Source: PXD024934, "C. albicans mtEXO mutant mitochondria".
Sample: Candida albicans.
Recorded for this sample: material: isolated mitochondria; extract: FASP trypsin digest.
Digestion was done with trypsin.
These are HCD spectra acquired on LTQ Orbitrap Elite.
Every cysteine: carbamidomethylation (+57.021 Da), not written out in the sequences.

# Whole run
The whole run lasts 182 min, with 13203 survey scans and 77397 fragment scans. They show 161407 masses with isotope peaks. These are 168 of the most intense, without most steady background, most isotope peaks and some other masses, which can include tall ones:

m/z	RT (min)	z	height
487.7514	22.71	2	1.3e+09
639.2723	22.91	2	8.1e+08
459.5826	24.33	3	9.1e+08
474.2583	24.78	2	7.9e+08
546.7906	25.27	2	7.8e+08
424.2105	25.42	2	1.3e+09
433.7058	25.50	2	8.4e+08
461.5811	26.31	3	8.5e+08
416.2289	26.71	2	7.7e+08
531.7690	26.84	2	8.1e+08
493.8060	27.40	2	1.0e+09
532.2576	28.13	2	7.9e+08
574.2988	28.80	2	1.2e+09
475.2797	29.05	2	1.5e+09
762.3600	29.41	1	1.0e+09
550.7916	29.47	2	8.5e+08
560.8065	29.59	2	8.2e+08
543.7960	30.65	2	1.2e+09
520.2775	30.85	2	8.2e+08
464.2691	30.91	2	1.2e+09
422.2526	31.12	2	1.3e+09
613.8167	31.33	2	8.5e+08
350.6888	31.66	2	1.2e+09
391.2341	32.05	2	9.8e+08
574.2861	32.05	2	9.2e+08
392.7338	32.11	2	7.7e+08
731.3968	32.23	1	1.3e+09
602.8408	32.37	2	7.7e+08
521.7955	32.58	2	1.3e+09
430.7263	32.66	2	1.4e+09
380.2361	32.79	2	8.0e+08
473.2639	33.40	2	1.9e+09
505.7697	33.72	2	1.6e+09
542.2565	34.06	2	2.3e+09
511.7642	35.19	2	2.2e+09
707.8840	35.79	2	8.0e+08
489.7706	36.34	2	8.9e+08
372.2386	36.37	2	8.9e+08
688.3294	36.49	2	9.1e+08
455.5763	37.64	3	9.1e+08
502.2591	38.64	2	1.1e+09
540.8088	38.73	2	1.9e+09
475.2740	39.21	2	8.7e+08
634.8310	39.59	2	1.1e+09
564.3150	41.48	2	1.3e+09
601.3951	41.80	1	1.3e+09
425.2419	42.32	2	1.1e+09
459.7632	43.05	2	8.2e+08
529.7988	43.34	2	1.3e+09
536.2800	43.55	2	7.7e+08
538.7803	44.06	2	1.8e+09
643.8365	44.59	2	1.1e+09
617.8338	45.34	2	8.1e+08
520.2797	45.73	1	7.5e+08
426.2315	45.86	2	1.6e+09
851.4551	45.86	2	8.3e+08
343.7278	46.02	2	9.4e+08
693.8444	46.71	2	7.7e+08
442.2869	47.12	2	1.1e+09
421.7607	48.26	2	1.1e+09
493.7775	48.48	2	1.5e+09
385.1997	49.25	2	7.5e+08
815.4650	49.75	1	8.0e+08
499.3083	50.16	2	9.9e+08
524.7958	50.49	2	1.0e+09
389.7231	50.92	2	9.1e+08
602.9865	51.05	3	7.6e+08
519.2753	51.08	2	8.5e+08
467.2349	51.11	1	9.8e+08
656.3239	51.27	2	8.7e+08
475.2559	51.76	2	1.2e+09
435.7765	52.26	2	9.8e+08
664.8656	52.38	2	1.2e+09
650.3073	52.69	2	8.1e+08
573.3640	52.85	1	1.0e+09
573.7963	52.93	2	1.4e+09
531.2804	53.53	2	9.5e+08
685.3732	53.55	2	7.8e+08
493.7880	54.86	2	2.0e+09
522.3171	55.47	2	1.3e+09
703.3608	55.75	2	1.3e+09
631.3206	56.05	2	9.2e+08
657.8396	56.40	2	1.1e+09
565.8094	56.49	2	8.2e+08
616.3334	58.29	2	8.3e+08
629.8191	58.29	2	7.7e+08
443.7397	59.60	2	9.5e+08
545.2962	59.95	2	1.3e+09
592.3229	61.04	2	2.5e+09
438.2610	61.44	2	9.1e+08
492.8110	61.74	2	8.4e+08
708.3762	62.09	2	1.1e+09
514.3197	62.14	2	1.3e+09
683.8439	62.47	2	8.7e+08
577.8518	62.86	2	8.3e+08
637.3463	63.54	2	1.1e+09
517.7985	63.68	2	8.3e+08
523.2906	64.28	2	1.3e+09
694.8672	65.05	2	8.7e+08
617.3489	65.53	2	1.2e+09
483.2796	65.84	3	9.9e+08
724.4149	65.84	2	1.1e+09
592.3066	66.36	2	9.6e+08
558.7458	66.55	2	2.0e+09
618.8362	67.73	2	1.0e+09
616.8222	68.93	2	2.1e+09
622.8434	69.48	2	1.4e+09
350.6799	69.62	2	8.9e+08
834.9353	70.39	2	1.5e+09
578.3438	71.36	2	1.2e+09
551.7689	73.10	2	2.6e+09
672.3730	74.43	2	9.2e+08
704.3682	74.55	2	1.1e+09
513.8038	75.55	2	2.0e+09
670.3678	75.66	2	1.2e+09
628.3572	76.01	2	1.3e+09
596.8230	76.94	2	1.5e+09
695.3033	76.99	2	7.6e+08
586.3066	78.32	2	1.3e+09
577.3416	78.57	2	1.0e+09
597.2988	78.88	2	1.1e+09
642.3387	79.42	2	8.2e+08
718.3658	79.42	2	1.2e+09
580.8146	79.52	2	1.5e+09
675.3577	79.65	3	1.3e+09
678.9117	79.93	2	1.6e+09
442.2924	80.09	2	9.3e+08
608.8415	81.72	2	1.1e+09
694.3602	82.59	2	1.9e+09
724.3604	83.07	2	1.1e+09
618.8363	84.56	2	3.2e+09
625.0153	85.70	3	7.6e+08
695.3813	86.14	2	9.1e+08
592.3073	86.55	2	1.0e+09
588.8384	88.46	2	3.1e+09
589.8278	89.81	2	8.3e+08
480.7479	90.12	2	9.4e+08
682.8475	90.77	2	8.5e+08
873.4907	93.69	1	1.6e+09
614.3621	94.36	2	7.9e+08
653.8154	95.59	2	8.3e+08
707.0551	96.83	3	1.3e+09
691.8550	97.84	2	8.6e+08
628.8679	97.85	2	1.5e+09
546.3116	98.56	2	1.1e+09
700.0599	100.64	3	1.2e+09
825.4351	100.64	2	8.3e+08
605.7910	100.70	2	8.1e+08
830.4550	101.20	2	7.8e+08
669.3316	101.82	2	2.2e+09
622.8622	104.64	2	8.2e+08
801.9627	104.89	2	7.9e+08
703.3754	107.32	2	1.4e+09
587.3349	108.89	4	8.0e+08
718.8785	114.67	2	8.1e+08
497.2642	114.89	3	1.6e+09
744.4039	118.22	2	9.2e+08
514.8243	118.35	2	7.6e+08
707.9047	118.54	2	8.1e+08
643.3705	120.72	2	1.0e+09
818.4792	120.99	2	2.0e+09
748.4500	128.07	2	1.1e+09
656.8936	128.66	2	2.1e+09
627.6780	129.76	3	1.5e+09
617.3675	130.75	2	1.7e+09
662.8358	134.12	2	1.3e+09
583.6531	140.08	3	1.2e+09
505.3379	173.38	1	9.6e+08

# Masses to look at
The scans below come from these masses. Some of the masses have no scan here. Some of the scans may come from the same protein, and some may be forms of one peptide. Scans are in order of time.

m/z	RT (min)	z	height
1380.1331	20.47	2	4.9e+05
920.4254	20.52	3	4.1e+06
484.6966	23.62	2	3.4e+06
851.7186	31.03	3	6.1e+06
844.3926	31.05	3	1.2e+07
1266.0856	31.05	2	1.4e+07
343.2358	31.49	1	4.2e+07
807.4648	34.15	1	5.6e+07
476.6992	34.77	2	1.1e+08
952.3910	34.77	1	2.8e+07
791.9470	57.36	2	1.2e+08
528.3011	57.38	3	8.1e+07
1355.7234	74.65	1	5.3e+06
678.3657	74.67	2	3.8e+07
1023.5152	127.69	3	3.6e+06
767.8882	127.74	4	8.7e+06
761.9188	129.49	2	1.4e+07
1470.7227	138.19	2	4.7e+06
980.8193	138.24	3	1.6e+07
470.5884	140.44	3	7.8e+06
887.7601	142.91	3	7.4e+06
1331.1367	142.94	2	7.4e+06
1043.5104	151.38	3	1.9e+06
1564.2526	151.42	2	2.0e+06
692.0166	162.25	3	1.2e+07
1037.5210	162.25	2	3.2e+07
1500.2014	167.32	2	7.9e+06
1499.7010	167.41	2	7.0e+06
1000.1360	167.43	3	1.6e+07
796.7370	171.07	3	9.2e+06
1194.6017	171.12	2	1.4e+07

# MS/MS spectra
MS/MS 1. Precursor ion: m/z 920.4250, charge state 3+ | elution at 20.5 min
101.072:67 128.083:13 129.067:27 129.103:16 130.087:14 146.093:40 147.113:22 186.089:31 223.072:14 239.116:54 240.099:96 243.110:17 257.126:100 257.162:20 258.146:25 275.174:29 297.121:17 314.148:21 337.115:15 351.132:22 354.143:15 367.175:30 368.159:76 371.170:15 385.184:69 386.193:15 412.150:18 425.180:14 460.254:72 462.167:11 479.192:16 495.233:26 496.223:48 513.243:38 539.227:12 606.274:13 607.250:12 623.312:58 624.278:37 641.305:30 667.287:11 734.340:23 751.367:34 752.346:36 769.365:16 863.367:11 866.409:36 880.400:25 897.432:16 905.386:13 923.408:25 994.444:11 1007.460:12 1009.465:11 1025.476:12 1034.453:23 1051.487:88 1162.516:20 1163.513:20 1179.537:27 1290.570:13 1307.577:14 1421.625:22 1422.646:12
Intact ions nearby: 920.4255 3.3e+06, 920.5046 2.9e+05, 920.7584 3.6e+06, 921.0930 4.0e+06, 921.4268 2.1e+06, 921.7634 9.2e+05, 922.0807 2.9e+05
Top hit: QQQQQQQQQNANQQGQDQYGQQK 0.99
From: Ras-like protein 1 (RAS1, Q59XU5)
Fragment assignments: 257.126 = b2; 240.099 = b2-NH3; 1051.487 = y9; 368.159 = b3-NH3; 460.254 = y4; 385.184 = b3; 101.072 = a1; 623.312 = y5; 239.116 = b2-H2O; 496.223 = b4-NH3; 513.243 = b4; 624.278 = b5-NH3; 866.409 = y7; 752.346 = b6-NH3; 751.367 = y6; 186.089 = internal NA; 367.175 = b3-H2O; 641.305 = b5; 275.174 = y2; 1179.537 = y10; 495.233 = b4-H2O; 880.400 = b7-NH3; 258.146 = y2-NH3; 923.408 = y16-NH3 2+; 1034.453 = y9-NH3; 734.340 = y6-NH3; 147.113 = y1; 1421.625 = y12; 314.148 = internal QNA; 1163.513 = y10-NH3 isotope; 257.162 = y2-H2O; 1162.516 = y10-NH3; 243.110 = internal QN; 129.103 = y1-H2O; 769.365 = b6; 897.432 = b7; 371.170 = internal QQN; 130.087 = y1-NH3; 1307.577 = y11; 1290.570 = y11-NH3; 1025.476 = b8; 1007.460 = b8-H2O; 994.444 = y8

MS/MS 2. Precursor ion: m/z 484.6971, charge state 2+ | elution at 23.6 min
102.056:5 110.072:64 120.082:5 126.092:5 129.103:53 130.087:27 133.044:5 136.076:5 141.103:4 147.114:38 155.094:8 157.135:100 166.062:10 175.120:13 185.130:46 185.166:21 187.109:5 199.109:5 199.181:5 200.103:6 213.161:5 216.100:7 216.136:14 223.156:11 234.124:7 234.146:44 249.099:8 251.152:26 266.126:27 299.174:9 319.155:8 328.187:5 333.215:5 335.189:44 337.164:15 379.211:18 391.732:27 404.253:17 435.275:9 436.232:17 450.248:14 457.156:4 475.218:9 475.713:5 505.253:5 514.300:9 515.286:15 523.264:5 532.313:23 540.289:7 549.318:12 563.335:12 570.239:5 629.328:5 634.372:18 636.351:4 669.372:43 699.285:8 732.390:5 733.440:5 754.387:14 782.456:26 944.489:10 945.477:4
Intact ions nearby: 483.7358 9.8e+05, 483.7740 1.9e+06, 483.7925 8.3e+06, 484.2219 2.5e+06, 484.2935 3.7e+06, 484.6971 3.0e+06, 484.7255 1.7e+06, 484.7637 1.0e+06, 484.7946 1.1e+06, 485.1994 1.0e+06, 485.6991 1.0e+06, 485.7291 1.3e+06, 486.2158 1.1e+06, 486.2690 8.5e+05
Top hit: CDLEM[Oxidation]ER 0.60
From: Ras-like protein 1 (RAS1, Q59XU5), if the peptide is right
Fragment assignments: 175.120 = y1; 133.044 = a1; 102.056 = Imm-E; 629.328 = y5-CH4SO
Probable co-eluting peptide: AIIHQAVSK/2 at m/z 483.79, with 147.114 = y1; 185.130 = b2; 234.146 = y2; 333.215 = y3; 404.253 = y4; 532.313 = y5; 634.372 = b6; 669.372 = y6; 733.440 = b7; 782.456 = y7

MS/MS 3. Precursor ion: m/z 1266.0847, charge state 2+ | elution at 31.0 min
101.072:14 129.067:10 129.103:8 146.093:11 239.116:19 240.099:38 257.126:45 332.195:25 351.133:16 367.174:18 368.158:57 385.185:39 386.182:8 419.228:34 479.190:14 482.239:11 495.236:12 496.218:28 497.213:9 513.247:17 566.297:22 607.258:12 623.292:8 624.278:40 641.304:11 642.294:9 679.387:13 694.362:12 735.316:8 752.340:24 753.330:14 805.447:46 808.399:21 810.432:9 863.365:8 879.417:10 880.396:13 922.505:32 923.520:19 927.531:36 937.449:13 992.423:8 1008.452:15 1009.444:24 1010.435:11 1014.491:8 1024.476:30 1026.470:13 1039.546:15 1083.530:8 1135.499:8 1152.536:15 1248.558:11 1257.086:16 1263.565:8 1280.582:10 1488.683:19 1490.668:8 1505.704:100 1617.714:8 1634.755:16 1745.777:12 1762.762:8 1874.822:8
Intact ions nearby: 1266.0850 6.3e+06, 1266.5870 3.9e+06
Top hit: QQQQQQQEPQQQSENQFSGQK 0.99
From: Ras-like protein 1 (RAS1, Q59XU5)
Fragment assignments: 1505.704 = y13; 368.158 = b3-NH3; 257.126 = b2; 624.278 = b5-NH3; 385.185 = b3; 240.099 = b2-NH3; 419.228 = y4; 1024.476 = y9; 496.218 = b4-NH3; 332.195 = y3; 752.340 = b6-NH3; 1009.444 = b8-NH3; 566.297 = y5; 808.399 = y7; 1488.683 = y13-NH3; 239.116 = b2-H2O; 367.174 = b3-H2O; 513.247 = b4; 1634.755 = y14; 1257.086 = p-H2O 2+; 1008.452 = b8-H2O; 1152.536 = y10; 101.072 = a1; 1026.470 = b8; 880.396 = b7-NH3; 937.449 = y8; 694.362 = y6; 1745.777 = y15-NH3; 495.236 = b4-H2O; 482.239 = internal PQQQ; 641.304 = b5; 879.417 = b7-H2O; 1263.565 = y11-NH3; 1490.668 = b12-NH3; 623.292 = b5-H2O; 129.103 = y1-H2O; 1135.499 = y10-NH3; 1617.714 = y14-NH3

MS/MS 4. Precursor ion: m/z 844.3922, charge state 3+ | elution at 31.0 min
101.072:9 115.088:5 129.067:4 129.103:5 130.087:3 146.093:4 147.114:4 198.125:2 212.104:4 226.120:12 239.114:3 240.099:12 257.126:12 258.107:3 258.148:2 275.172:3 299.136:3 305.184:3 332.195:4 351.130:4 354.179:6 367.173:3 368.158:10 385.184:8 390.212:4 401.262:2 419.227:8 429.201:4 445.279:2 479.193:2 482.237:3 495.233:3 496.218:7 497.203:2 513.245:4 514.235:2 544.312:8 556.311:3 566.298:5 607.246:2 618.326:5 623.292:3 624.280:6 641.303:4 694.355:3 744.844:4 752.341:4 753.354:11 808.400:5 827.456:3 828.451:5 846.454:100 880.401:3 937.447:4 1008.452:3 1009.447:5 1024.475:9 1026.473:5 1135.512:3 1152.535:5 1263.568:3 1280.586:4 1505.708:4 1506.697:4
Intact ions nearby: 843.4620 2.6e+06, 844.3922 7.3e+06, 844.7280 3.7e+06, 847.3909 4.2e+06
The same neutral mass as scan 3, at another charge and at about the same time. Recurring here: scan 3's y4, y5, y6, y7, y8, y9, y10 and y13.
Top hit: QQQQQQQEPQQQSENQFSGQK 0.99
From: Ras-like protein 1 (RAS1, Q59XU5)
Fragment assignments: 226.120 = internal PQ; 257.126 = b2; 240.099 = b2-NH3; 753.354 = y13 2+; 368.158 = b3-NH3; 1024.475 = y9; 101.072 = a1; 385.184 = b3; 419.227 = y4; 496.218 = b4-NH3; 354.179 = internal PQQ; 624.280 = b5-NH3; 129.103 = y1-H2O; 566.298 = y5; 1009.447 = b8-NH3; 1026.473 = b8; 808.400 = y7; 1152.535 = y10; 332.195 = y3; 513.245 = b4; 147.114 = y1; 744.844 = y13-NH3 2+; 752.341 = b6-NH3; 1505.708 = y13; 641.303 = b5; 937.447 = y8; 1280.586 = y11; 367.173 = b3-H2O; 1008.452 = b8-H2O; 239.114 = b2-H2O; 1263.568 = y11-NH3; 495.233 = b4-H2O; 275.172 = y2; 258.107 = internal QE; 482.237 = internal PQQQ; 880.401 = b7-NH3; 1135.512 = y10-NH3; 130.087 = y1-NH3; 623.292 = b5-H2O; 694.355 = y6; 198.125 = internal PQ-CO; 258.148 = y2-NH3

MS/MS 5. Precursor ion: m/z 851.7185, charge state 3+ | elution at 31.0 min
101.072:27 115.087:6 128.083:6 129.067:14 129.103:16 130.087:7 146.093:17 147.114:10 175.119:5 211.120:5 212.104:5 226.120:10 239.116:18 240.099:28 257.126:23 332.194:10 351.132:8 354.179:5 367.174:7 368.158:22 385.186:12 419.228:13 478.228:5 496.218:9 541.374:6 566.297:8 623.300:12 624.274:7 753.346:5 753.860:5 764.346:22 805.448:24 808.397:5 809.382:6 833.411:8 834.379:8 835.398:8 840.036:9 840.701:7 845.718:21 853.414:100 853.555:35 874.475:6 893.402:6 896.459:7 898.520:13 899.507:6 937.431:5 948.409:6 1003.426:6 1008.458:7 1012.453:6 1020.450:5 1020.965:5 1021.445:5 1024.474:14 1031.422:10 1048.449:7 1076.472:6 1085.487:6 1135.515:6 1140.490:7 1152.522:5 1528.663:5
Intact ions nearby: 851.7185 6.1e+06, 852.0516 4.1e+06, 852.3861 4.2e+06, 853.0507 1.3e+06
Compared with scan 3, the neutral mass is about 21.98 Da heavier. The peaks in common include that scan's b3, y3, y4, y5, y7, y8, y9 and y10. Shifted by that mass: that scan's b8 to 1048.449.
Top hit: QQQQQQQEPQQQSENQFSGQK with a sodium ion in place of a proton (+21.982 Da) (unlocalised) 0.90
From: Ras-like protein 1 (RAS1, Q59XU5)
Fragment assignments: 240.099 = b2-NH3; 101.072 = a1; 257.126 = b2; 368.158 = b3-NH3; 845.718 = p-H2O 3+; 239.116 = b2-H2O; 129.103 = y1-H2O; 1024.474 = y9; 419.228 = y4; 385.186 = b3; 623.300 = b5-H2O; 1031.422 = b8-NH3; 147.114 = y1; 332.194 = y3; 226.120 = internal PQ; 496.218 = b4-NH3; 566.297 = y5; 1140.490 = y19-NH3 2+; 1048.449 = b8; 130.087 = y1-NH3; 624.274 = b5-NH3; 367.174 = b3-H2O; 1012.453 = y17-NH3 2+; 1135.515 = y10-NH3; 1076.472 = y18-NH3 2+; 948.409 = y16-NH3 2+; 937.431 = y8; 1021.445 = a8 isotope; 808.397 = y7; 1152.522 = y10; 354.179 = internal PQQ; 1020.965 = y17 2+; 1020.450 = a8

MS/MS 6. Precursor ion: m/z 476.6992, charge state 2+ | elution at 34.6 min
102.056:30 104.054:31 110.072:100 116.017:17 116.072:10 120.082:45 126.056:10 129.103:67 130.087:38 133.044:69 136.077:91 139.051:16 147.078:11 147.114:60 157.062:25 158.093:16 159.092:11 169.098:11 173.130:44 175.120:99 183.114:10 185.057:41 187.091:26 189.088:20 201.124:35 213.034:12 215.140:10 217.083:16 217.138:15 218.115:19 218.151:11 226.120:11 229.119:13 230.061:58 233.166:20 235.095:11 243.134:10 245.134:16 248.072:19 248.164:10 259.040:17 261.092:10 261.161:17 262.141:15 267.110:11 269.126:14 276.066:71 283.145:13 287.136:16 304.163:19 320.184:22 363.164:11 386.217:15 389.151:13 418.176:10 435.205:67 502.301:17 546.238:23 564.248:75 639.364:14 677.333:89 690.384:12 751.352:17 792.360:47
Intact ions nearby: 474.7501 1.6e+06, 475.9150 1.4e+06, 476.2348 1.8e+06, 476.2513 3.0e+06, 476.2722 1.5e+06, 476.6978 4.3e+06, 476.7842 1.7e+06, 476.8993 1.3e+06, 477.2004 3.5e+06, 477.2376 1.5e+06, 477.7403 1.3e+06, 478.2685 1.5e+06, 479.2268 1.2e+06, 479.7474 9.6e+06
Top hit: CDLEMER 0.99
From: Ras-like protein 1 (RAS1, Q59XU5)
Fragment assignments: 175.120 = y1; 677.333 = y5; 564.248 = y4; 276.066 = b2; 133.044 = a1; 435.205 = y3; 792.360 = y6; 104.054 = Imm-M; 102.056 = Imm-E; 546.238 = y4-H2O; 248.072 = a2; 304.163 = y2; 287.136 = y2-NH3; 158.093 = y1-NH3; 389.151 = b3; 418.176 = y3-NH3

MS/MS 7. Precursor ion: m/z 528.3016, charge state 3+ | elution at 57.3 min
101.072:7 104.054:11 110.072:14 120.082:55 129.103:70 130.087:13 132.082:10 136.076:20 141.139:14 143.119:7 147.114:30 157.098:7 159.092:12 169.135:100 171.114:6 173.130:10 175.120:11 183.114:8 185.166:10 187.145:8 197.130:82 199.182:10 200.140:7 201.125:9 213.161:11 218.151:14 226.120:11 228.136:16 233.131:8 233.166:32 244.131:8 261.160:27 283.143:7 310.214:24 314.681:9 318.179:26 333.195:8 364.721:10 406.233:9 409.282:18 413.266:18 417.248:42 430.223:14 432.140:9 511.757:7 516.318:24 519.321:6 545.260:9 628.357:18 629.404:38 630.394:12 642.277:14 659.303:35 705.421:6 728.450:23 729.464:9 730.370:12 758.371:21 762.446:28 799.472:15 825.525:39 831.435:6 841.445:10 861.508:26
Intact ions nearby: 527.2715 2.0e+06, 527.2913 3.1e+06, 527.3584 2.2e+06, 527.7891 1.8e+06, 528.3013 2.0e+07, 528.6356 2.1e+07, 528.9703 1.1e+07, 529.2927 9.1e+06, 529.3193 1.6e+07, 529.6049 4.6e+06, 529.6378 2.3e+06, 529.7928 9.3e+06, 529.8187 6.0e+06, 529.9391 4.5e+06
Top hit: VKDSDNVPVLVVGNK 0.99
From: Ras-like protein 1 (RAS1, Q59XU5)
Fragment assignments: 129.103 = y1-H2O; 417.248 = y4; 825.525 = y8; 629.404 = y6; 659.303 = b6; 147.114 = y1; 261.160 = y2; 318.179 = y3; 516.318 = y5; 310.214 = internal PVL; 758.371 = b7; 409.282 = internal VPVL; 413.266 = y8 2+; 642.277 = b6-NH3; 130.087 = y1-NH3; 432.140 = internal DSDN; 545.260 = b5; 244.131 = y2-NH3

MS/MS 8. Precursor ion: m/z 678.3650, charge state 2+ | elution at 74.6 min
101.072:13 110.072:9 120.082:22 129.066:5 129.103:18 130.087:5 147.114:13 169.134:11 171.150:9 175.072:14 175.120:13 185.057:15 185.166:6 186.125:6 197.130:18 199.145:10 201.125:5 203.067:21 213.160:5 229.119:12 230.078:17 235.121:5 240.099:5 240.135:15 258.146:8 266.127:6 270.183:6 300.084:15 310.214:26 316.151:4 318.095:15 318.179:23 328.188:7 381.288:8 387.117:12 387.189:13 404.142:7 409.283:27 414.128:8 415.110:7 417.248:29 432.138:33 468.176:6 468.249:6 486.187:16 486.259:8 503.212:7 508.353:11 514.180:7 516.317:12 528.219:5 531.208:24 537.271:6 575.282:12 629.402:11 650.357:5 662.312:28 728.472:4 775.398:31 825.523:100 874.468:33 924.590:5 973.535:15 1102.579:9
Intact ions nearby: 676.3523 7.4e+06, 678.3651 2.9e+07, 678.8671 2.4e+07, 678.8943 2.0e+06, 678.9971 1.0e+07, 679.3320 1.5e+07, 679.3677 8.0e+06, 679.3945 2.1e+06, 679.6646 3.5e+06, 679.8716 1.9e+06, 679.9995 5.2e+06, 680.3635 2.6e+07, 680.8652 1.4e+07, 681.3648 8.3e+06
Compared with scan 7, this peptide measures about 227.17 Da lighter. Recurring here: scan 7's y1, y3, y4, y5, y6 and y8. Moved by the same mass: that scan's b5 to 318.095 (b3 here), b6 to 432.138 (b4 here), b7 to 531.208 (b5 here).
Top hit: DSDNVPVLVVGNK 0.99
From: Ras-like protein 1 (RAS1, Q59XU5)
Fragment assignments: 825.523 = y8; 432.138 = b4; 417.248 = y4; 409.283 = internal VPVL; 310.214 = internal PVL; 531.208 = b5; 318.179 = y3; 203.067 = b2; 197.130 = internal VP; 129.103 = y1-H2O; 230.078 = internal DN; 318.095 = b3; 300.084 = b3-H2O; 185.057 = b2-H2O; 175.072 = a2; 147.114 = y1; 516.317 = y5; 629.402 = y6; 169.134 = internal VP-CO; 508.353 = internal PVLVV; 199.145 = internal VV; 171.150 = internal VV-CO; 414.128 = b4-H2O; 404.142 = a4; 415.110 = b4-NH3; 503.212 = a5; 514.180 = b5-NH3; 185.166 = internal VL-CO; 924.590 = y9; 213.160 = internal VL; 130.087 = y1-NH3; 728.472 = y7

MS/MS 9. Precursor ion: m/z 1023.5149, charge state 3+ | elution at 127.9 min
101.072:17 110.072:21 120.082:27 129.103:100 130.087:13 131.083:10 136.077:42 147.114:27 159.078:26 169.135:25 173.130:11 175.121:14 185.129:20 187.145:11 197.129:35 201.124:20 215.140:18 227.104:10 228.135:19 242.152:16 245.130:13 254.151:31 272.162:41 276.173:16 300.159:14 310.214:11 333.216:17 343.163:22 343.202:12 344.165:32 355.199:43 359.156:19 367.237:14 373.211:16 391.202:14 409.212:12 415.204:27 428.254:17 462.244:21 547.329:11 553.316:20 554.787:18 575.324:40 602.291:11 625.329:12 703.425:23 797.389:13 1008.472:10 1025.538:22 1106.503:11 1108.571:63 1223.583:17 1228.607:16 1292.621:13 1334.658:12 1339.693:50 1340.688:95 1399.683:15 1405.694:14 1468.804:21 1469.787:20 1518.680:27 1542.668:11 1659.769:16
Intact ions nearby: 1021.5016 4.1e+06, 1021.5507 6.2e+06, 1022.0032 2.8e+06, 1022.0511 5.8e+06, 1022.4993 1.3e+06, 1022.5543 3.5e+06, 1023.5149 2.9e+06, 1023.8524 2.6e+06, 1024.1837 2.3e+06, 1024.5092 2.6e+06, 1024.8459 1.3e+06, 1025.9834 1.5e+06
Top hit: SALTIQLIQSHFVDEYDPTIEDSYRK 0.90
From: Ras-like protein 1 (RAS1, Q59XU5)
Fragment assignments: 129.103 = y1-H2O; 1108.571 = y9; 355.199 = b4-H2O; 136.077 = Imm-Y; 272.162 = b3; 254.151 = b3-H2O; 120.082 = Imm-F; 147.114 = y1; 159.078 = b2; 110.072 = Imm-H; 553.316 = y4; 554.787 = y9 2+; 101.072 = Imm-Q; 373.211 = b4; 130.087 = y1-NH3; 797.389 = y6; 343.202 = internal TIQ; 1106.503 = y18-NH3 2+; 131.083 = a2

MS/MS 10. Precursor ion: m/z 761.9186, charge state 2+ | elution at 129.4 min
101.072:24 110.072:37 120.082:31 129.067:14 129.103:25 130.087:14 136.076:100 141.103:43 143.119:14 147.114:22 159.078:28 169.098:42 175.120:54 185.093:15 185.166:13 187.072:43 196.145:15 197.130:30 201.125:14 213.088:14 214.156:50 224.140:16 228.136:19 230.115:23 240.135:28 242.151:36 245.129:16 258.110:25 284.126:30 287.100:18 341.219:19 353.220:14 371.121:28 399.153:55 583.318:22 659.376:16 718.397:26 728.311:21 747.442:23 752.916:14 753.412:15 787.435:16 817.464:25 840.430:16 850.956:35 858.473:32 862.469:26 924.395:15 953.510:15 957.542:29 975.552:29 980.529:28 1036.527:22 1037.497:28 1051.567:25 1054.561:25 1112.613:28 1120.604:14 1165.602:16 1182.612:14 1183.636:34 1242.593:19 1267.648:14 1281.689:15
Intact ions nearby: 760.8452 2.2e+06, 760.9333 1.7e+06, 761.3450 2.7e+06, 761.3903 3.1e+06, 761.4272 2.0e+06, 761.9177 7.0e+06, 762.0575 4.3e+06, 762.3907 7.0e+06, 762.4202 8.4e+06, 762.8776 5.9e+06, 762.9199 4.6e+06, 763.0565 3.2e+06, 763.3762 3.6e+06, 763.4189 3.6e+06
Top hit: not identified

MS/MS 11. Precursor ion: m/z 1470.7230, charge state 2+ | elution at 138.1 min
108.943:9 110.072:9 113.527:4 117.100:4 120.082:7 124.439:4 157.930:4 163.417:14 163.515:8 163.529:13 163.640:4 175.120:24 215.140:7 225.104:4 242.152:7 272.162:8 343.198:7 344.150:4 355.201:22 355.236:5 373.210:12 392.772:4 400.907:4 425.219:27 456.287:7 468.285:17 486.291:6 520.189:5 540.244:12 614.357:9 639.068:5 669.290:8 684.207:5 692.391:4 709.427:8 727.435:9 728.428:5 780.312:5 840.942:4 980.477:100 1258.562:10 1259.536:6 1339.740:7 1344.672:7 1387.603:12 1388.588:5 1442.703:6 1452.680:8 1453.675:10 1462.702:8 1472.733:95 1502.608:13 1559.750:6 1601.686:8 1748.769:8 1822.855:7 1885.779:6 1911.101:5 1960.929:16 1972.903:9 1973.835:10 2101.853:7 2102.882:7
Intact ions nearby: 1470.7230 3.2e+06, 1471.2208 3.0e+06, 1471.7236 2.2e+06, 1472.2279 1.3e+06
Compared with scan 9, the neutral mass is about 128.09 Da lighter. The peaks in common include scan 9's b3 and b4. Moved by the same mass: scan 9's y4 to 425.219 (y3 here), y6 to 669.290 (y5 here), y9 to 980.477 (y8 here).
Top hit: SALTIQLIQSHFVDEYDPTIEDSYR 0.99
From: Ras-like protein 1 (RAS1, Q59XU5)
Fragment assignments: 980.477 = y8; 425.219 = y3; 175.120 = y1; 355.201 = b4-H2O; 468.285 = b5-H2O; 1960.929 = b17; 1502.608 = y12; 373.210 = b4; 540.244 = y4; 1387.603 = y11; 1258.562 = y10; 727.435 = b7; 110.072 = Imm-H; 614.357 = b6; 1748.769 = y14; 709.427 = b7-H2O; 669.290 = y5; 272.162 = b3; 1601.686 = y13; 1339.740 = b12; 215.140 = internal LT; 343.198 = internal TIQ; 242.152 = internal IQ; 120.082 = Imm-F; 486.291 = b5; 355.236 = internal IQL

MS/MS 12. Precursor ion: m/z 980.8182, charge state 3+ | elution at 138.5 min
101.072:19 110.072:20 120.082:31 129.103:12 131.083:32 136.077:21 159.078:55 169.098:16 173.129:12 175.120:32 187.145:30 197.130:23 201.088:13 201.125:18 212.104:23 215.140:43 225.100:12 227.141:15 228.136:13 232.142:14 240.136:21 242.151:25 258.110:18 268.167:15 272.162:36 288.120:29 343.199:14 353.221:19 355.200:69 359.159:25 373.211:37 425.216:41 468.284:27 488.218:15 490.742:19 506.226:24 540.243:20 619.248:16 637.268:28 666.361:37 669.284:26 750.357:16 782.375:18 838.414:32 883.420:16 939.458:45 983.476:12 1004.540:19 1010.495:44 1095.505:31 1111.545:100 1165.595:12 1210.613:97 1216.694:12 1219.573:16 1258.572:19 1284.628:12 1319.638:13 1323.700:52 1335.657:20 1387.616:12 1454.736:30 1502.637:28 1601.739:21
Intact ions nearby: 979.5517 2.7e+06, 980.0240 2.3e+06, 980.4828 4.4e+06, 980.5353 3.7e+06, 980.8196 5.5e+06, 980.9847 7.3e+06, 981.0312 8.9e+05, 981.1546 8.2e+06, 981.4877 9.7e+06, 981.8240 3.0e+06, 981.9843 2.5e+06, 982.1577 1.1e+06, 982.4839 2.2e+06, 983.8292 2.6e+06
The same neutral mass as scan 11, in a different charge state and at about the same time. Shared peaks include scan 11's b4, y1, y3, y4, y5, y10, y11 and y12.
Top hit: SALTIQLIQSHFVDEYDPTIEDSYR 0.99
From: Ras-like protein 1 (RAS1, Q59XU5)
Fragment assignments: 355.200 = b4-H2O; 159.078 = b2; 425.216 = y3; 373.211 = b4; 272.162 = b3; 175.120 = y1; 131.083 = a2; 1095.505 = y9; 120.082 = Imm-F; 1502.637 = y12; 468.284 = b5-H2O; 669.284 = y5; 136.077 = Imm-Y; 110.072 = Imm-H; 540.243 = y4; 1258.572 = y10; 101.072 = Imm-Q; 490.742 = y8 2+; 782.375 = y6; 883.420 = y7; 1219.573 = y20-NH3 2+; 343.199 = internal TIQ; 1387.616 = y11; 1284.628 = y21 2+
Probable co-eluting peptide: TGEAFMIVTATGDSTFVGR/2 at m/z 980.48, with 232.142 = y2; 288.120 = b3; 359.159 = b4; 506.226 = b5; 637.268 = b6; 666.361 = y6; 750.357 = b7; 838.414 = y8; 939.458 = y9; 1010.495 = y10; 1111.545 = y11; 1210.613 = y12; 1323.700 = y13; 1454.736 = y14

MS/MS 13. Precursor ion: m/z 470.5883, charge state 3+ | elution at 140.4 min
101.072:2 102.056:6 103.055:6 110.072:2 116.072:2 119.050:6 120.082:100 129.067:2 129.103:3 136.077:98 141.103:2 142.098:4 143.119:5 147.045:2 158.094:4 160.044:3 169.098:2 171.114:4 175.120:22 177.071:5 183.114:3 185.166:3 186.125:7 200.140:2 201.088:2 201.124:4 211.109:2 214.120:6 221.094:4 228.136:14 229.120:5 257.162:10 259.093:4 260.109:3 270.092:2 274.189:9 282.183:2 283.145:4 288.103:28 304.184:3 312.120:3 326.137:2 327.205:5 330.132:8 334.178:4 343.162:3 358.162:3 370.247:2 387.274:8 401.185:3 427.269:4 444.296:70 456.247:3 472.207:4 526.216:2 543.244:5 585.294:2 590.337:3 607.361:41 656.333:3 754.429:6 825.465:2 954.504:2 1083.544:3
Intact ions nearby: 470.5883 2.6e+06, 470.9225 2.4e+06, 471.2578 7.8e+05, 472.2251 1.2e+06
Top hit: INVEEAFYGLVR 0.99
From: Ras-like protein 1 (RAS1, Q59XU5)
Fragment assignments: 120.082 = Imm-F; 136.077 = Imm-Y; 444.296 = y4; 607.361 = y5; 175.120 = y1; 228.136 = b2; 257.162 = y2-NH3; 274.189 = y2; 330.132 = internal EEA; 387.274 = y3; 186.125 = internal NV-CO; 754.429 = y6; 214.120 = internal NV; 102.056 = Imm-E; 143.119 = internal GL-CO; 229.120 = internal VE; 327.205 = b3; 259.093 = internal EE; 158.094 = y1-NH3; 427.269 = y4-NH3; 472.207 = internal NVEE; 201.124 = internal VE-CO; 334.178 = internal YGL; 221.094 = internal YG; 171.114 = internal GL; 656.333 = b6; 312.120 = internal EEA-H2O; 343.162 = internal NVE; 1083.544 = y9; 358.162 = internal VEE; 590.337 = y5-NH3; 304.184 = y5 2+; 456.247 = b4; 825.465 = y7; 211.109 = b2-NH3; 585.294 = b5; 201.088 = internal EA; 954.504 = y8; 200.140 = a2; 370.247 = y3-NH3

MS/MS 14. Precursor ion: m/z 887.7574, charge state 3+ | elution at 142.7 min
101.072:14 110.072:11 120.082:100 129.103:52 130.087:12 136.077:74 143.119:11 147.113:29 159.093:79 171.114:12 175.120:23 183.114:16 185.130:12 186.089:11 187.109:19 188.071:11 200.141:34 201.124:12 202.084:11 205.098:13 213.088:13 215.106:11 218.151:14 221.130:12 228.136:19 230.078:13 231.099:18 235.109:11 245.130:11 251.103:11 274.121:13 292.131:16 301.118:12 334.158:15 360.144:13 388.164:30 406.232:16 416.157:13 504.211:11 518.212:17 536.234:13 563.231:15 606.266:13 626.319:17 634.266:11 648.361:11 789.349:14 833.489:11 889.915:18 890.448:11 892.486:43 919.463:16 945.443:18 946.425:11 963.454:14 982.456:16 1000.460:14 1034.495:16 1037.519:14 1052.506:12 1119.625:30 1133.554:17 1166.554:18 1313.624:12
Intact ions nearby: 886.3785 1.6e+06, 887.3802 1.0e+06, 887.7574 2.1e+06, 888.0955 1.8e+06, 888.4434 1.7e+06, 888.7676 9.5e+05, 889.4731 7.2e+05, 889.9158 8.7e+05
Top hit: QVSYEDGLALANSFNCPFLETSAK 0.90
From: Ras-like protein 1 (RAS1, Q59XU5)
Fragment assignments: 120.082 = Imm-F; 136.077 = Imm-Y; 129.103 = y1-H2O; 892.486 = y8; 200.141 = a2; 147.113 = y1; 228.136 = b2; 945.443 = b9-H2O; 1166.554 = y10; 406.232 = y4; 1034.495 = y9-H2O; 218.151 = y2; 101.072 = a1; 963.454 = b9; 201.124 = y2-NH3; 1313.624 = y11; 130.087 = y1-NH3; 1052.506 = y9; 648.361 = y6; 946.425 = b9-NH3

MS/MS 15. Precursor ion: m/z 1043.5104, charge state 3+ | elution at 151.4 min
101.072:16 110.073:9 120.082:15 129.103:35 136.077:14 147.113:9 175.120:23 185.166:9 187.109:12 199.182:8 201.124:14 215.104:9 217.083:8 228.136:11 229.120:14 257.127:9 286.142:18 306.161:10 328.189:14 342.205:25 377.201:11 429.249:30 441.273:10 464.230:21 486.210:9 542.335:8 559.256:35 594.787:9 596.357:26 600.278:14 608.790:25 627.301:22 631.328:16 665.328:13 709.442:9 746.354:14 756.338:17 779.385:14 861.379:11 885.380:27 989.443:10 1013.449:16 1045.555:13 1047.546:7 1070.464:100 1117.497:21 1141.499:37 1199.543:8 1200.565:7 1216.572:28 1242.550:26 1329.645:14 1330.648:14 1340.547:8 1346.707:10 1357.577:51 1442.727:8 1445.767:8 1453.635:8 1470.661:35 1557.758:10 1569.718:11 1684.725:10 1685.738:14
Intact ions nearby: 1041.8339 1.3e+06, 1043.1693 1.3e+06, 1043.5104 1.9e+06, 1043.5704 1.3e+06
Top hit: KQCTIDDQQVLLDVLDTAGQEEYSAMR via the M+2 peak 0.90
From: Ras-like protein 1 (RAS1, Q59XU5)
Fragment assignments: 1070.464 = y9; 1357.577 = y12; 1141.499 = y10; 1470.661 = y13; 559.256 = b9 2+; 1216.572 = b10; 885.380 = y7; 1242.550 = y11; 608.790 = b10 2+; 342.205 = internal LLD; 175.120 = y1; 627.301 = y5; 1117.497 = b9; 464.230 = y4; 756.338 = y6; 101.072 = Imm-Q; 631.328 = b5; 1013.449 = y8; 229.120 = internal ID; 136.077 = Imm-Y; 779.385 = b13 2+; 1330.648 = b11 isotope; 600.278 = b10-NH3 2+; 201.124 = internal ID-CO; 1329.645 = b11; 746.354 = b6; 328.189 = internal LDV; 665.328 = b11 2+; 187.109 = internal DV-CO; 228.136 = internal QV; 1569.718 = y14; 377.201 = y3; 861.379 = b7; 306.161 = y2; 1557.758 = b13; 989.443 = b8; 441.273 = internal VLLD; 215.104 = internal DV; 257.127 = internal QQ; 1340.547 = y12-NH3; 217.083 = internal DT; 1199.543 = b10-NH3; 1442.727 = b12; 1453.635 = y13-NH3

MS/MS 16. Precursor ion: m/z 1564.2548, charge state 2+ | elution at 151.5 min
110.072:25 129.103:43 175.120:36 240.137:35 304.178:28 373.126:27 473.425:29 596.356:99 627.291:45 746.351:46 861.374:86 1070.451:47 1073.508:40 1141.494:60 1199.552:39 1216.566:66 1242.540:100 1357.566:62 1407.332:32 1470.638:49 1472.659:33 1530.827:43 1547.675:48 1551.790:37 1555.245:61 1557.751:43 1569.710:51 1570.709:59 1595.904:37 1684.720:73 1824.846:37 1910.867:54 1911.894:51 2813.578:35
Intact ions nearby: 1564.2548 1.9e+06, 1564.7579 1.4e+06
Top hit: KQCTIDDQQVLLDVLDTAGQEEYSAMR via the M+1 peak 0.90
From: Ras-like protein 1 (RAS1, Q59XU5)
Fragment assignments: 1242.540 = y11; 861.374 = b7; 1684.720 = y15; 1216.566 = b10; 1357.566 = y12; 1555.245 = p-NH3 2+; 1141.494 = y10; 1570.709 = y14 isotope; 1569.710 = y14; 1470.638 = y13; 1070.451 = y9; 746.351 = b6; 627.291 = y5; 1557.751 = b13; 1199.552 = b10-NH3; 175.120 = y1; 240.137 = b2-NH3

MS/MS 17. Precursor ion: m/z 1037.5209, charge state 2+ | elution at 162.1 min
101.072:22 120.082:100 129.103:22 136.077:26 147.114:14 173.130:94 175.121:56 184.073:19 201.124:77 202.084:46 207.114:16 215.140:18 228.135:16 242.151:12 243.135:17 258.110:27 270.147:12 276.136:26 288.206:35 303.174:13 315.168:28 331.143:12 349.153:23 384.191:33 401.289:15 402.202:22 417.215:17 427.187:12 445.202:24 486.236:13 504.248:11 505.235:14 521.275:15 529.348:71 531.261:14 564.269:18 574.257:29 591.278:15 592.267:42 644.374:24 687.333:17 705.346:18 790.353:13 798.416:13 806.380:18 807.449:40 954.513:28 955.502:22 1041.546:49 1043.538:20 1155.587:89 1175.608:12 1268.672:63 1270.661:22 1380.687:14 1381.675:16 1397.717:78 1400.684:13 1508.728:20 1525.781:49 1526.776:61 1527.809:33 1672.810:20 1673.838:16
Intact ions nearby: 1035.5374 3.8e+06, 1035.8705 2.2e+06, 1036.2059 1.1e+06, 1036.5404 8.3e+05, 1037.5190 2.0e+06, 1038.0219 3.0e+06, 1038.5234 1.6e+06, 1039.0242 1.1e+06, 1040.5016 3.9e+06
Top hit: SLNSFQELNSFYDQILR 0.99
From: Ras-like protein 1 (RAS1, Q59XU5)
Fragment assignments: 120.082 = Imm-F; 173.130 = a2; 1155.587 = y9; 1397.717 = y11; 201.124 = b2; 529.348 = y4; 1268.672 = y10; 1526.776 = y12 isotope; 175.121 = y1; 1041.546 = y8; 1525.781 = y12; 202.084 = internal NS; 807.449 = y6; 288.206 = y2; 384.191 = b4-H2O; 954.513 = y7; 315.168 = b3; 258.110 = internal QE; 136.077 = Imm-Y; 276.136 = internal FQ; 644.374 = y5; 349.153 = internal NSF; 101.072 = Imm-Q; 402.202 = b4; 1508.728 = y12-NH3; 184.073 = internal NS-H2O; 806.380 = b7; 215.140 = internal EL-CO; 243.135 = internal EL; 228.135 = internal LN; 401.289 = y3; 521.275 = y8 2+; 1380.687 = y11-NH3; 531.261 = b5-H2O; 242.151 = internal QI; 331.143 = internal NSF-H2O

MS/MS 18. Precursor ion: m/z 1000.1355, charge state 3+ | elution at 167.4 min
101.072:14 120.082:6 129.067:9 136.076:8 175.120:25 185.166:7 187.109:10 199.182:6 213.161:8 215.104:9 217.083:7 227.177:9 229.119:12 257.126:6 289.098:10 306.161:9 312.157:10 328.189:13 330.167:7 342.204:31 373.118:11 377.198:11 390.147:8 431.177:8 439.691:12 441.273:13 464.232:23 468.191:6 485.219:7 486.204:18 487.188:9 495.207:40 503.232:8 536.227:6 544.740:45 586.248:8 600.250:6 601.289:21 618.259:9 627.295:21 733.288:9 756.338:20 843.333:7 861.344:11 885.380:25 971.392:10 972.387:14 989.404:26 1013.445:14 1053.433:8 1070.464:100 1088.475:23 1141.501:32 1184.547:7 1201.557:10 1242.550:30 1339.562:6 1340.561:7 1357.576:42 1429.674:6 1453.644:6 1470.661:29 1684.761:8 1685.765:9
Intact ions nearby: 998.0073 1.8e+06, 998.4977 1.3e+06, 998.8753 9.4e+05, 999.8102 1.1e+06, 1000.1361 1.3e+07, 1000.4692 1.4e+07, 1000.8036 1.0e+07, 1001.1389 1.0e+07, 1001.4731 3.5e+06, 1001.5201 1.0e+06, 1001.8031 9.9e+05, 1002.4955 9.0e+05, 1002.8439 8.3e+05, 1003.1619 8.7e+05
Top hit: QCTIDDQQVLLDVLDTAGQEEYSAMR 0.99
From: Ras-like protein 1 (RAS1, Q59XU5)
Fragment assignments: 1070.464 = y9; 1357.576 = y12; 1141.501 = y10; 342.204 = internal LLD; 1242.550 = y11; 1470.661 = y13; 989.404 = b8; 175.120 = y1; 885.380 = y7; 1088.475 = b9; 464.232 = y4; 627.295 = y5; 756.338 = y6; 486.204 = b4-NH3; 972.387 = b8-NH3; 101.072 = a1; 1013.445 = y8; 328.189 = internal LDV; 441.273 = internal VLLD; 229.119 = internal ID; 861.344 = b7; 377.198 = y3; 373.118 = b3-NH3; 1201.557 = b10; 312.157 = internal TID-H2O; 971.392 = b8-H2O; 187.109 = internal DV-CO; 289.098 = b2; 215.104 = internal DV; 129.067 = internal AG; 733.288 = b6; 618.259 = b5; 306.161 = y2; 227.177 = internal LL; 1685.765 = y15 isotope; 136.076 = Imm-Y; 1053.433 = y9-NH3; 213.161 = internal VL; 390.147 = b3; 1684.761 = y15; 503.232 = b4; 1340.561 = y12-NH3; 843.333 = b7-H2O; 330.167 = internal TID; 217.083 = internal DT; 485.219 = b4-H2O; 185.166 = internal VL-CO; 257.126 = internal QQ; 1339.562 = y12-H2O; 1453.644 = y13-NH3; 1429.674 = b12; 199.182 = internal LL-CO; 600.250 = b5-H2O

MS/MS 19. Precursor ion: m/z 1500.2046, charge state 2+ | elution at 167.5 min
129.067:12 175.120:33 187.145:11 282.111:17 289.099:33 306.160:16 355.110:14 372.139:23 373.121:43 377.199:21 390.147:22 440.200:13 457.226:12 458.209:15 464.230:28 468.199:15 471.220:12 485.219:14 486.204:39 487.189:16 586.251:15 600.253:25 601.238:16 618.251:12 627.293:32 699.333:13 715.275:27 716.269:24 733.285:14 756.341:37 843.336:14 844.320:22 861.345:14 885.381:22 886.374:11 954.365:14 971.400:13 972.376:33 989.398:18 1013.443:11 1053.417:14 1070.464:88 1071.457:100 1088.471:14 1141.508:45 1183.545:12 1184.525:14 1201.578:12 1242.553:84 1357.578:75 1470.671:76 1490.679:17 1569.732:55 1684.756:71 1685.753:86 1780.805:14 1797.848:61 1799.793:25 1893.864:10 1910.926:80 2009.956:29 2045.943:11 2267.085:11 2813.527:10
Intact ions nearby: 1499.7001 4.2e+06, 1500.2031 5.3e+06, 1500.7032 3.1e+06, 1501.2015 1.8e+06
Top hit: QCTIDDQQVLLDVLDTAGQEEYSAMR via the M+1 peak 0.99
From: Ras-like protein 1 (RAS1, Q59XU5)
Fragment assignments: 1071.457 = b9-NH3; 1070.464 = y9; 1685.753 = y15 isotope; 1242.553 = y11; 1910.926 = y17; 1470.671 = y13; 1357.578 = y12; 1684.756 = y15; 1797.848 = y16; 1569.732 = y14; 1141.508 = y10; 373.121 = b3-NH3; 486.204 = b4-NH3; 756.341 = y6; 972.376 = b8-NH3; 289.099 = b2; 175.120 = y1; 627.293 = y5; 464.230 = y4; 715.275 = b6-H2O; 600.253 = b5-H2O; 716.269 = b6-NH3; 372.139 = b3-H2O; 390.147 = b3; 885.381 = y7; 844.320 = b7-NH3; 377.199 = y3; 989.398 = b8; 1490.679 = p-H2O 2+; 601.238 = b5-NH3; 306.160 = y2; 1184.525 = b10-NH3; 1088.471 = b9; 843.336 = b7-H2O; 485.219 = b4-H2O; 1780.805 = y16-NH3; 861.345 = b7; 733.285 = b6; 971.400 = b8-H2O; 129.067 = internal AG; 1201.578 = b10; 471.220 = internal DQQV; 1183.545 = b10-H2O; 618.251 = b5; 1013.443 = y8

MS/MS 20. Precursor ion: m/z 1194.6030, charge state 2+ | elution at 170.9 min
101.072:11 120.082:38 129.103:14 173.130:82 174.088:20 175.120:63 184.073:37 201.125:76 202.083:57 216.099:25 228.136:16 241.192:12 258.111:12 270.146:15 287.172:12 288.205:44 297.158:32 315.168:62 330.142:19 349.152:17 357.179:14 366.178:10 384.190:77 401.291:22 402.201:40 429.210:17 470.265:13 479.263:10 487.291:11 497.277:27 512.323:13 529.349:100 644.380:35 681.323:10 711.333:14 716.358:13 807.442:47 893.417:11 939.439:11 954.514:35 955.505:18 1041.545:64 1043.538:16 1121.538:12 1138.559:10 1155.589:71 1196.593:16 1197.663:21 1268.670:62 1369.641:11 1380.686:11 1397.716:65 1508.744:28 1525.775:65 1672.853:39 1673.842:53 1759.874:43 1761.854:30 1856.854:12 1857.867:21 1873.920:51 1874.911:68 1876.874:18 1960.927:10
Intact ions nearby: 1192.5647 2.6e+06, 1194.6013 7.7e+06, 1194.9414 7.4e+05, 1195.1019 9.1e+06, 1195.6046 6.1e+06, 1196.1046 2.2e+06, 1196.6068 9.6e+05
Compared with scan 17, the neutral mass is about 314.16 Da heavier. The peaks in common include that scan's y5, y6, y7, y8, y9, y10, y11 and y12.
Top hit: SINSLNSFQELNSFYDQILR 0.99
From: Ras-like protein 1 (RAS1, Q59XU5)
Fragment assignments: 529.349 = y4; 173.130 = a2; 384.190 = b4-H2O; 201.125 = b2; 1155.589 = y9; 1874.911 = y15 isotope; 1525.775 = y12; 1397.716 = y11; 1041.545 = y8; 175.120 = y1; 315.168 = b3; 1268.670 = y10; 202.083 = internal NS; 1873.920 = y15; 807.442 = y6; 288.205 = y2; 1759.874 = y14; 402.201 = b4; 1672.853 = y13; 120.082 = Imm-F; 184.073 = internal NS-H2O; 954.514 = y7; 644.380 = y5; 297.158 = b3-H2O; 1508.744 = y12-NH3; 497.277 = b5-H2O; 401.291 = y3; 174.088 = internal NS-CO; 349.152 = internal NSF; 429.210 = internal NSLN; 228.136 = internal IN; 357.179 = internal ELN; 512.323 = y4-NH3; 716.358 = b7; 470.265 = internal DQIL; 258.111 = internal QE; 287.172 = a3; 1380.686 = y11-NH3; 101.072 = Imm-Q; 1138.559 = y9-NH3

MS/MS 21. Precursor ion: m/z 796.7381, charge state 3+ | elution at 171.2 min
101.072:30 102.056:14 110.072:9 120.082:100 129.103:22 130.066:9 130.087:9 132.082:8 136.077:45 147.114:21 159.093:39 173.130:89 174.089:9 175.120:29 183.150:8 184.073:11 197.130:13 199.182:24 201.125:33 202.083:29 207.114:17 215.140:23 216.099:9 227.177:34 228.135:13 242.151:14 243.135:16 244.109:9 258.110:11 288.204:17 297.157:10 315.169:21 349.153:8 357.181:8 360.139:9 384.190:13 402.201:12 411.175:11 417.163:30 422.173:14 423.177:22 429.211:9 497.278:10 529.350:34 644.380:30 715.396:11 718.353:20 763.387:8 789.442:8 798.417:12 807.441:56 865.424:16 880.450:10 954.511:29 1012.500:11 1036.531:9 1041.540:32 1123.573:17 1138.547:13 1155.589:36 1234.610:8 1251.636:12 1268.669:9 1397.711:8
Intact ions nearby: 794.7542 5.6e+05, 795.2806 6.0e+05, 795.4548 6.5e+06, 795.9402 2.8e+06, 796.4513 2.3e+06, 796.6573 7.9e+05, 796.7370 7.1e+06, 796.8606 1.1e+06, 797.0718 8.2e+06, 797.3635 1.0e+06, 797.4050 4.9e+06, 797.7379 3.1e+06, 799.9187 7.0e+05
The same neutral mass as scan 20, at another charge and at about the same time. Shared peaks include scan 20's y4, y5, y6, y7, y8, y9, y10 and y11.
Top hit: SINSLNSFQELNSFYDQILR 0.99
From: Ras-like protein 1 (RAS1, Q59XU5)
Fragment assignments: 120.082 = Imm-F; 173.130 = a2; 807.441 = y6; 136.077 = Imm-Y; 1155.589 = y9; 227.177 = internal IL; 529.350 = y4; 201.125 = b2; 1041.540 = y8; 101.072 = Imm-Q; 644.380 = y5; 175.120 = y1; 202.083 = internal NS; 954.511 = y7; 199.182 = internal IL-CO; 215.140 = internal EL-CO; 315.169 = b3; 288.204 = y2; 243.135 = internal EL; 102.056 = Imm-E; 242.151 = internal QI; 384.190 = b4-H2O; 228.135 = internal IN; 1138.547 = y9-NH3; 1251.636 = y10-NH3; 402.201 = b4; 258.110 = internal QE; 184.073 = internal NS-H2O; 497.278 = b5-H2O; 297.157 = b3-H2O; 880.450 = y14 2+; 429.211 = internal NSLN; 174.089 = internal NS-CO; 1268.669 = y10; 357.181 = internal ELN; 763.387 = y12 2+; 1397.711 = y11; 349.153 = internal NSF

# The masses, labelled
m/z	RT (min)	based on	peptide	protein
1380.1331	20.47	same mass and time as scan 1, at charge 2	QQQQQQQQQNANQQGQDQYGQQK	RAS1
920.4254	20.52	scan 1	QQQQQQQQQNANQQGQDQYGQQK	RAS1
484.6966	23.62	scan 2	CDLEM[Oxidation]ER (uncertain)	RAS1, if the peptide is right
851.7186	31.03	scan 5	QQQQQQQEPQQQSENQFSGQK and a sodium ion in place of a proton (+21.982 Da), position not fixed by the fragments	RAS1
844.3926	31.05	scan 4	QQQQQQQEPQQQSENQFSGQK	RAS1
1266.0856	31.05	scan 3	QQQQQQQEPQQQSENQFSGQK	RAS1
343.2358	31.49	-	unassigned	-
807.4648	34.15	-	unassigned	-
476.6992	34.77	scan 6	CDLEMER	RAS1
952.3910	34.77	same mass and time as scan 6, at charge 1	CDLEMER	RAS1
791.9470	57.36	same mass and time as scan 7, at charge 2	VKDSDNVPVLVVGNK	RAS1
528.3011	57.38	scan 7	VKDSDNVPVLVVGNK	RAS1
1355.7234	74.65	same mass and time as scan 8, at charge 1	DSDNVPVLVVGNK	RAS1
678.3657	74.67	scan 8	DSDNVPVLVVGNK	RAS1
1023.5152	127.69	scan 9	SALTIQLIQSHFVDEYDPTIEDSYRK	RAS1
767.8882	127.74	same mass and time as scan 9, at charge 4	SALTIQLIQSHFVDEYDPTIEDSYRK	RAS1
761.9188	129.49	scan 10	unassigned	-
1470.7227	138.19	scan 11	SALTIQLIQSHFVDEYDPTIEDSYR	RAS1
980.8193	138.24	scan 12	SALTIQLIQSHFVDEYDPTIEDSYR	RAS1
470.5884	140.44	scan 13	INVEEAFYGLVR	RAS1
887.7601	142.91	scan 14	QVSYEDGLALANSFNCPFLETSAK	RAS1
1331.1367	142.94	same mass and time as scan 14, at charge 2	QVSYEDGLALANSFNCPFLETSAK	RAS1
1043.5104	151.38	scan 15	KQCTIDDQQVLLDVLDTAGQEEYSAMR via the M+2 peak	RAS1
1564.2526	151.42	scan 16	KQCTIDDQQVLLDVLDTAGQEEYSAMR via the M+1 peak	RAS1
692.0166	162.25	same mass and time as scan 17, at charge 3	SLNSFQELNSFYDQILR	RAS1
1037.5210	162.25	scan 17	SLNSFQELNSFYDQILR	RAS1
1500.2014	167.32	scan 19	QCTIDDQQVLLDVLDTAGQEEYSAMR via the M+1 peak	RAS1
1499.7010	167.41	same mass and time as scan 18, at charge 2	QCTIDDQQVLLDVLDTAGQEEYSAMR	RAS1
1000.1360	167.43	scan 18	QCTIDDQQVLLDVLDTAGQEEYSAMR	RAS1
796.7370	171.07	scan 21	SINSLNSFQELNSFYDQILR	RAS1
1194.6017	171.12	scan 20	SINSLNSFQELNSFYDQILR	RAS1

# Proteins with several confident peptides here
- Scans 1, 3, 4, 5, 6, 7, 8, 9, 11, 12, 13, 14, 15, 16, 17, 18, 19, 20 and 21: 13 peptides of Ras-like protein 1 (RAS1, Q59XU5). These scans cover residues 18-69, 84-149, 152-163, 178-200 and 256-276 of its 290 residues. Scan 2 may belong here too.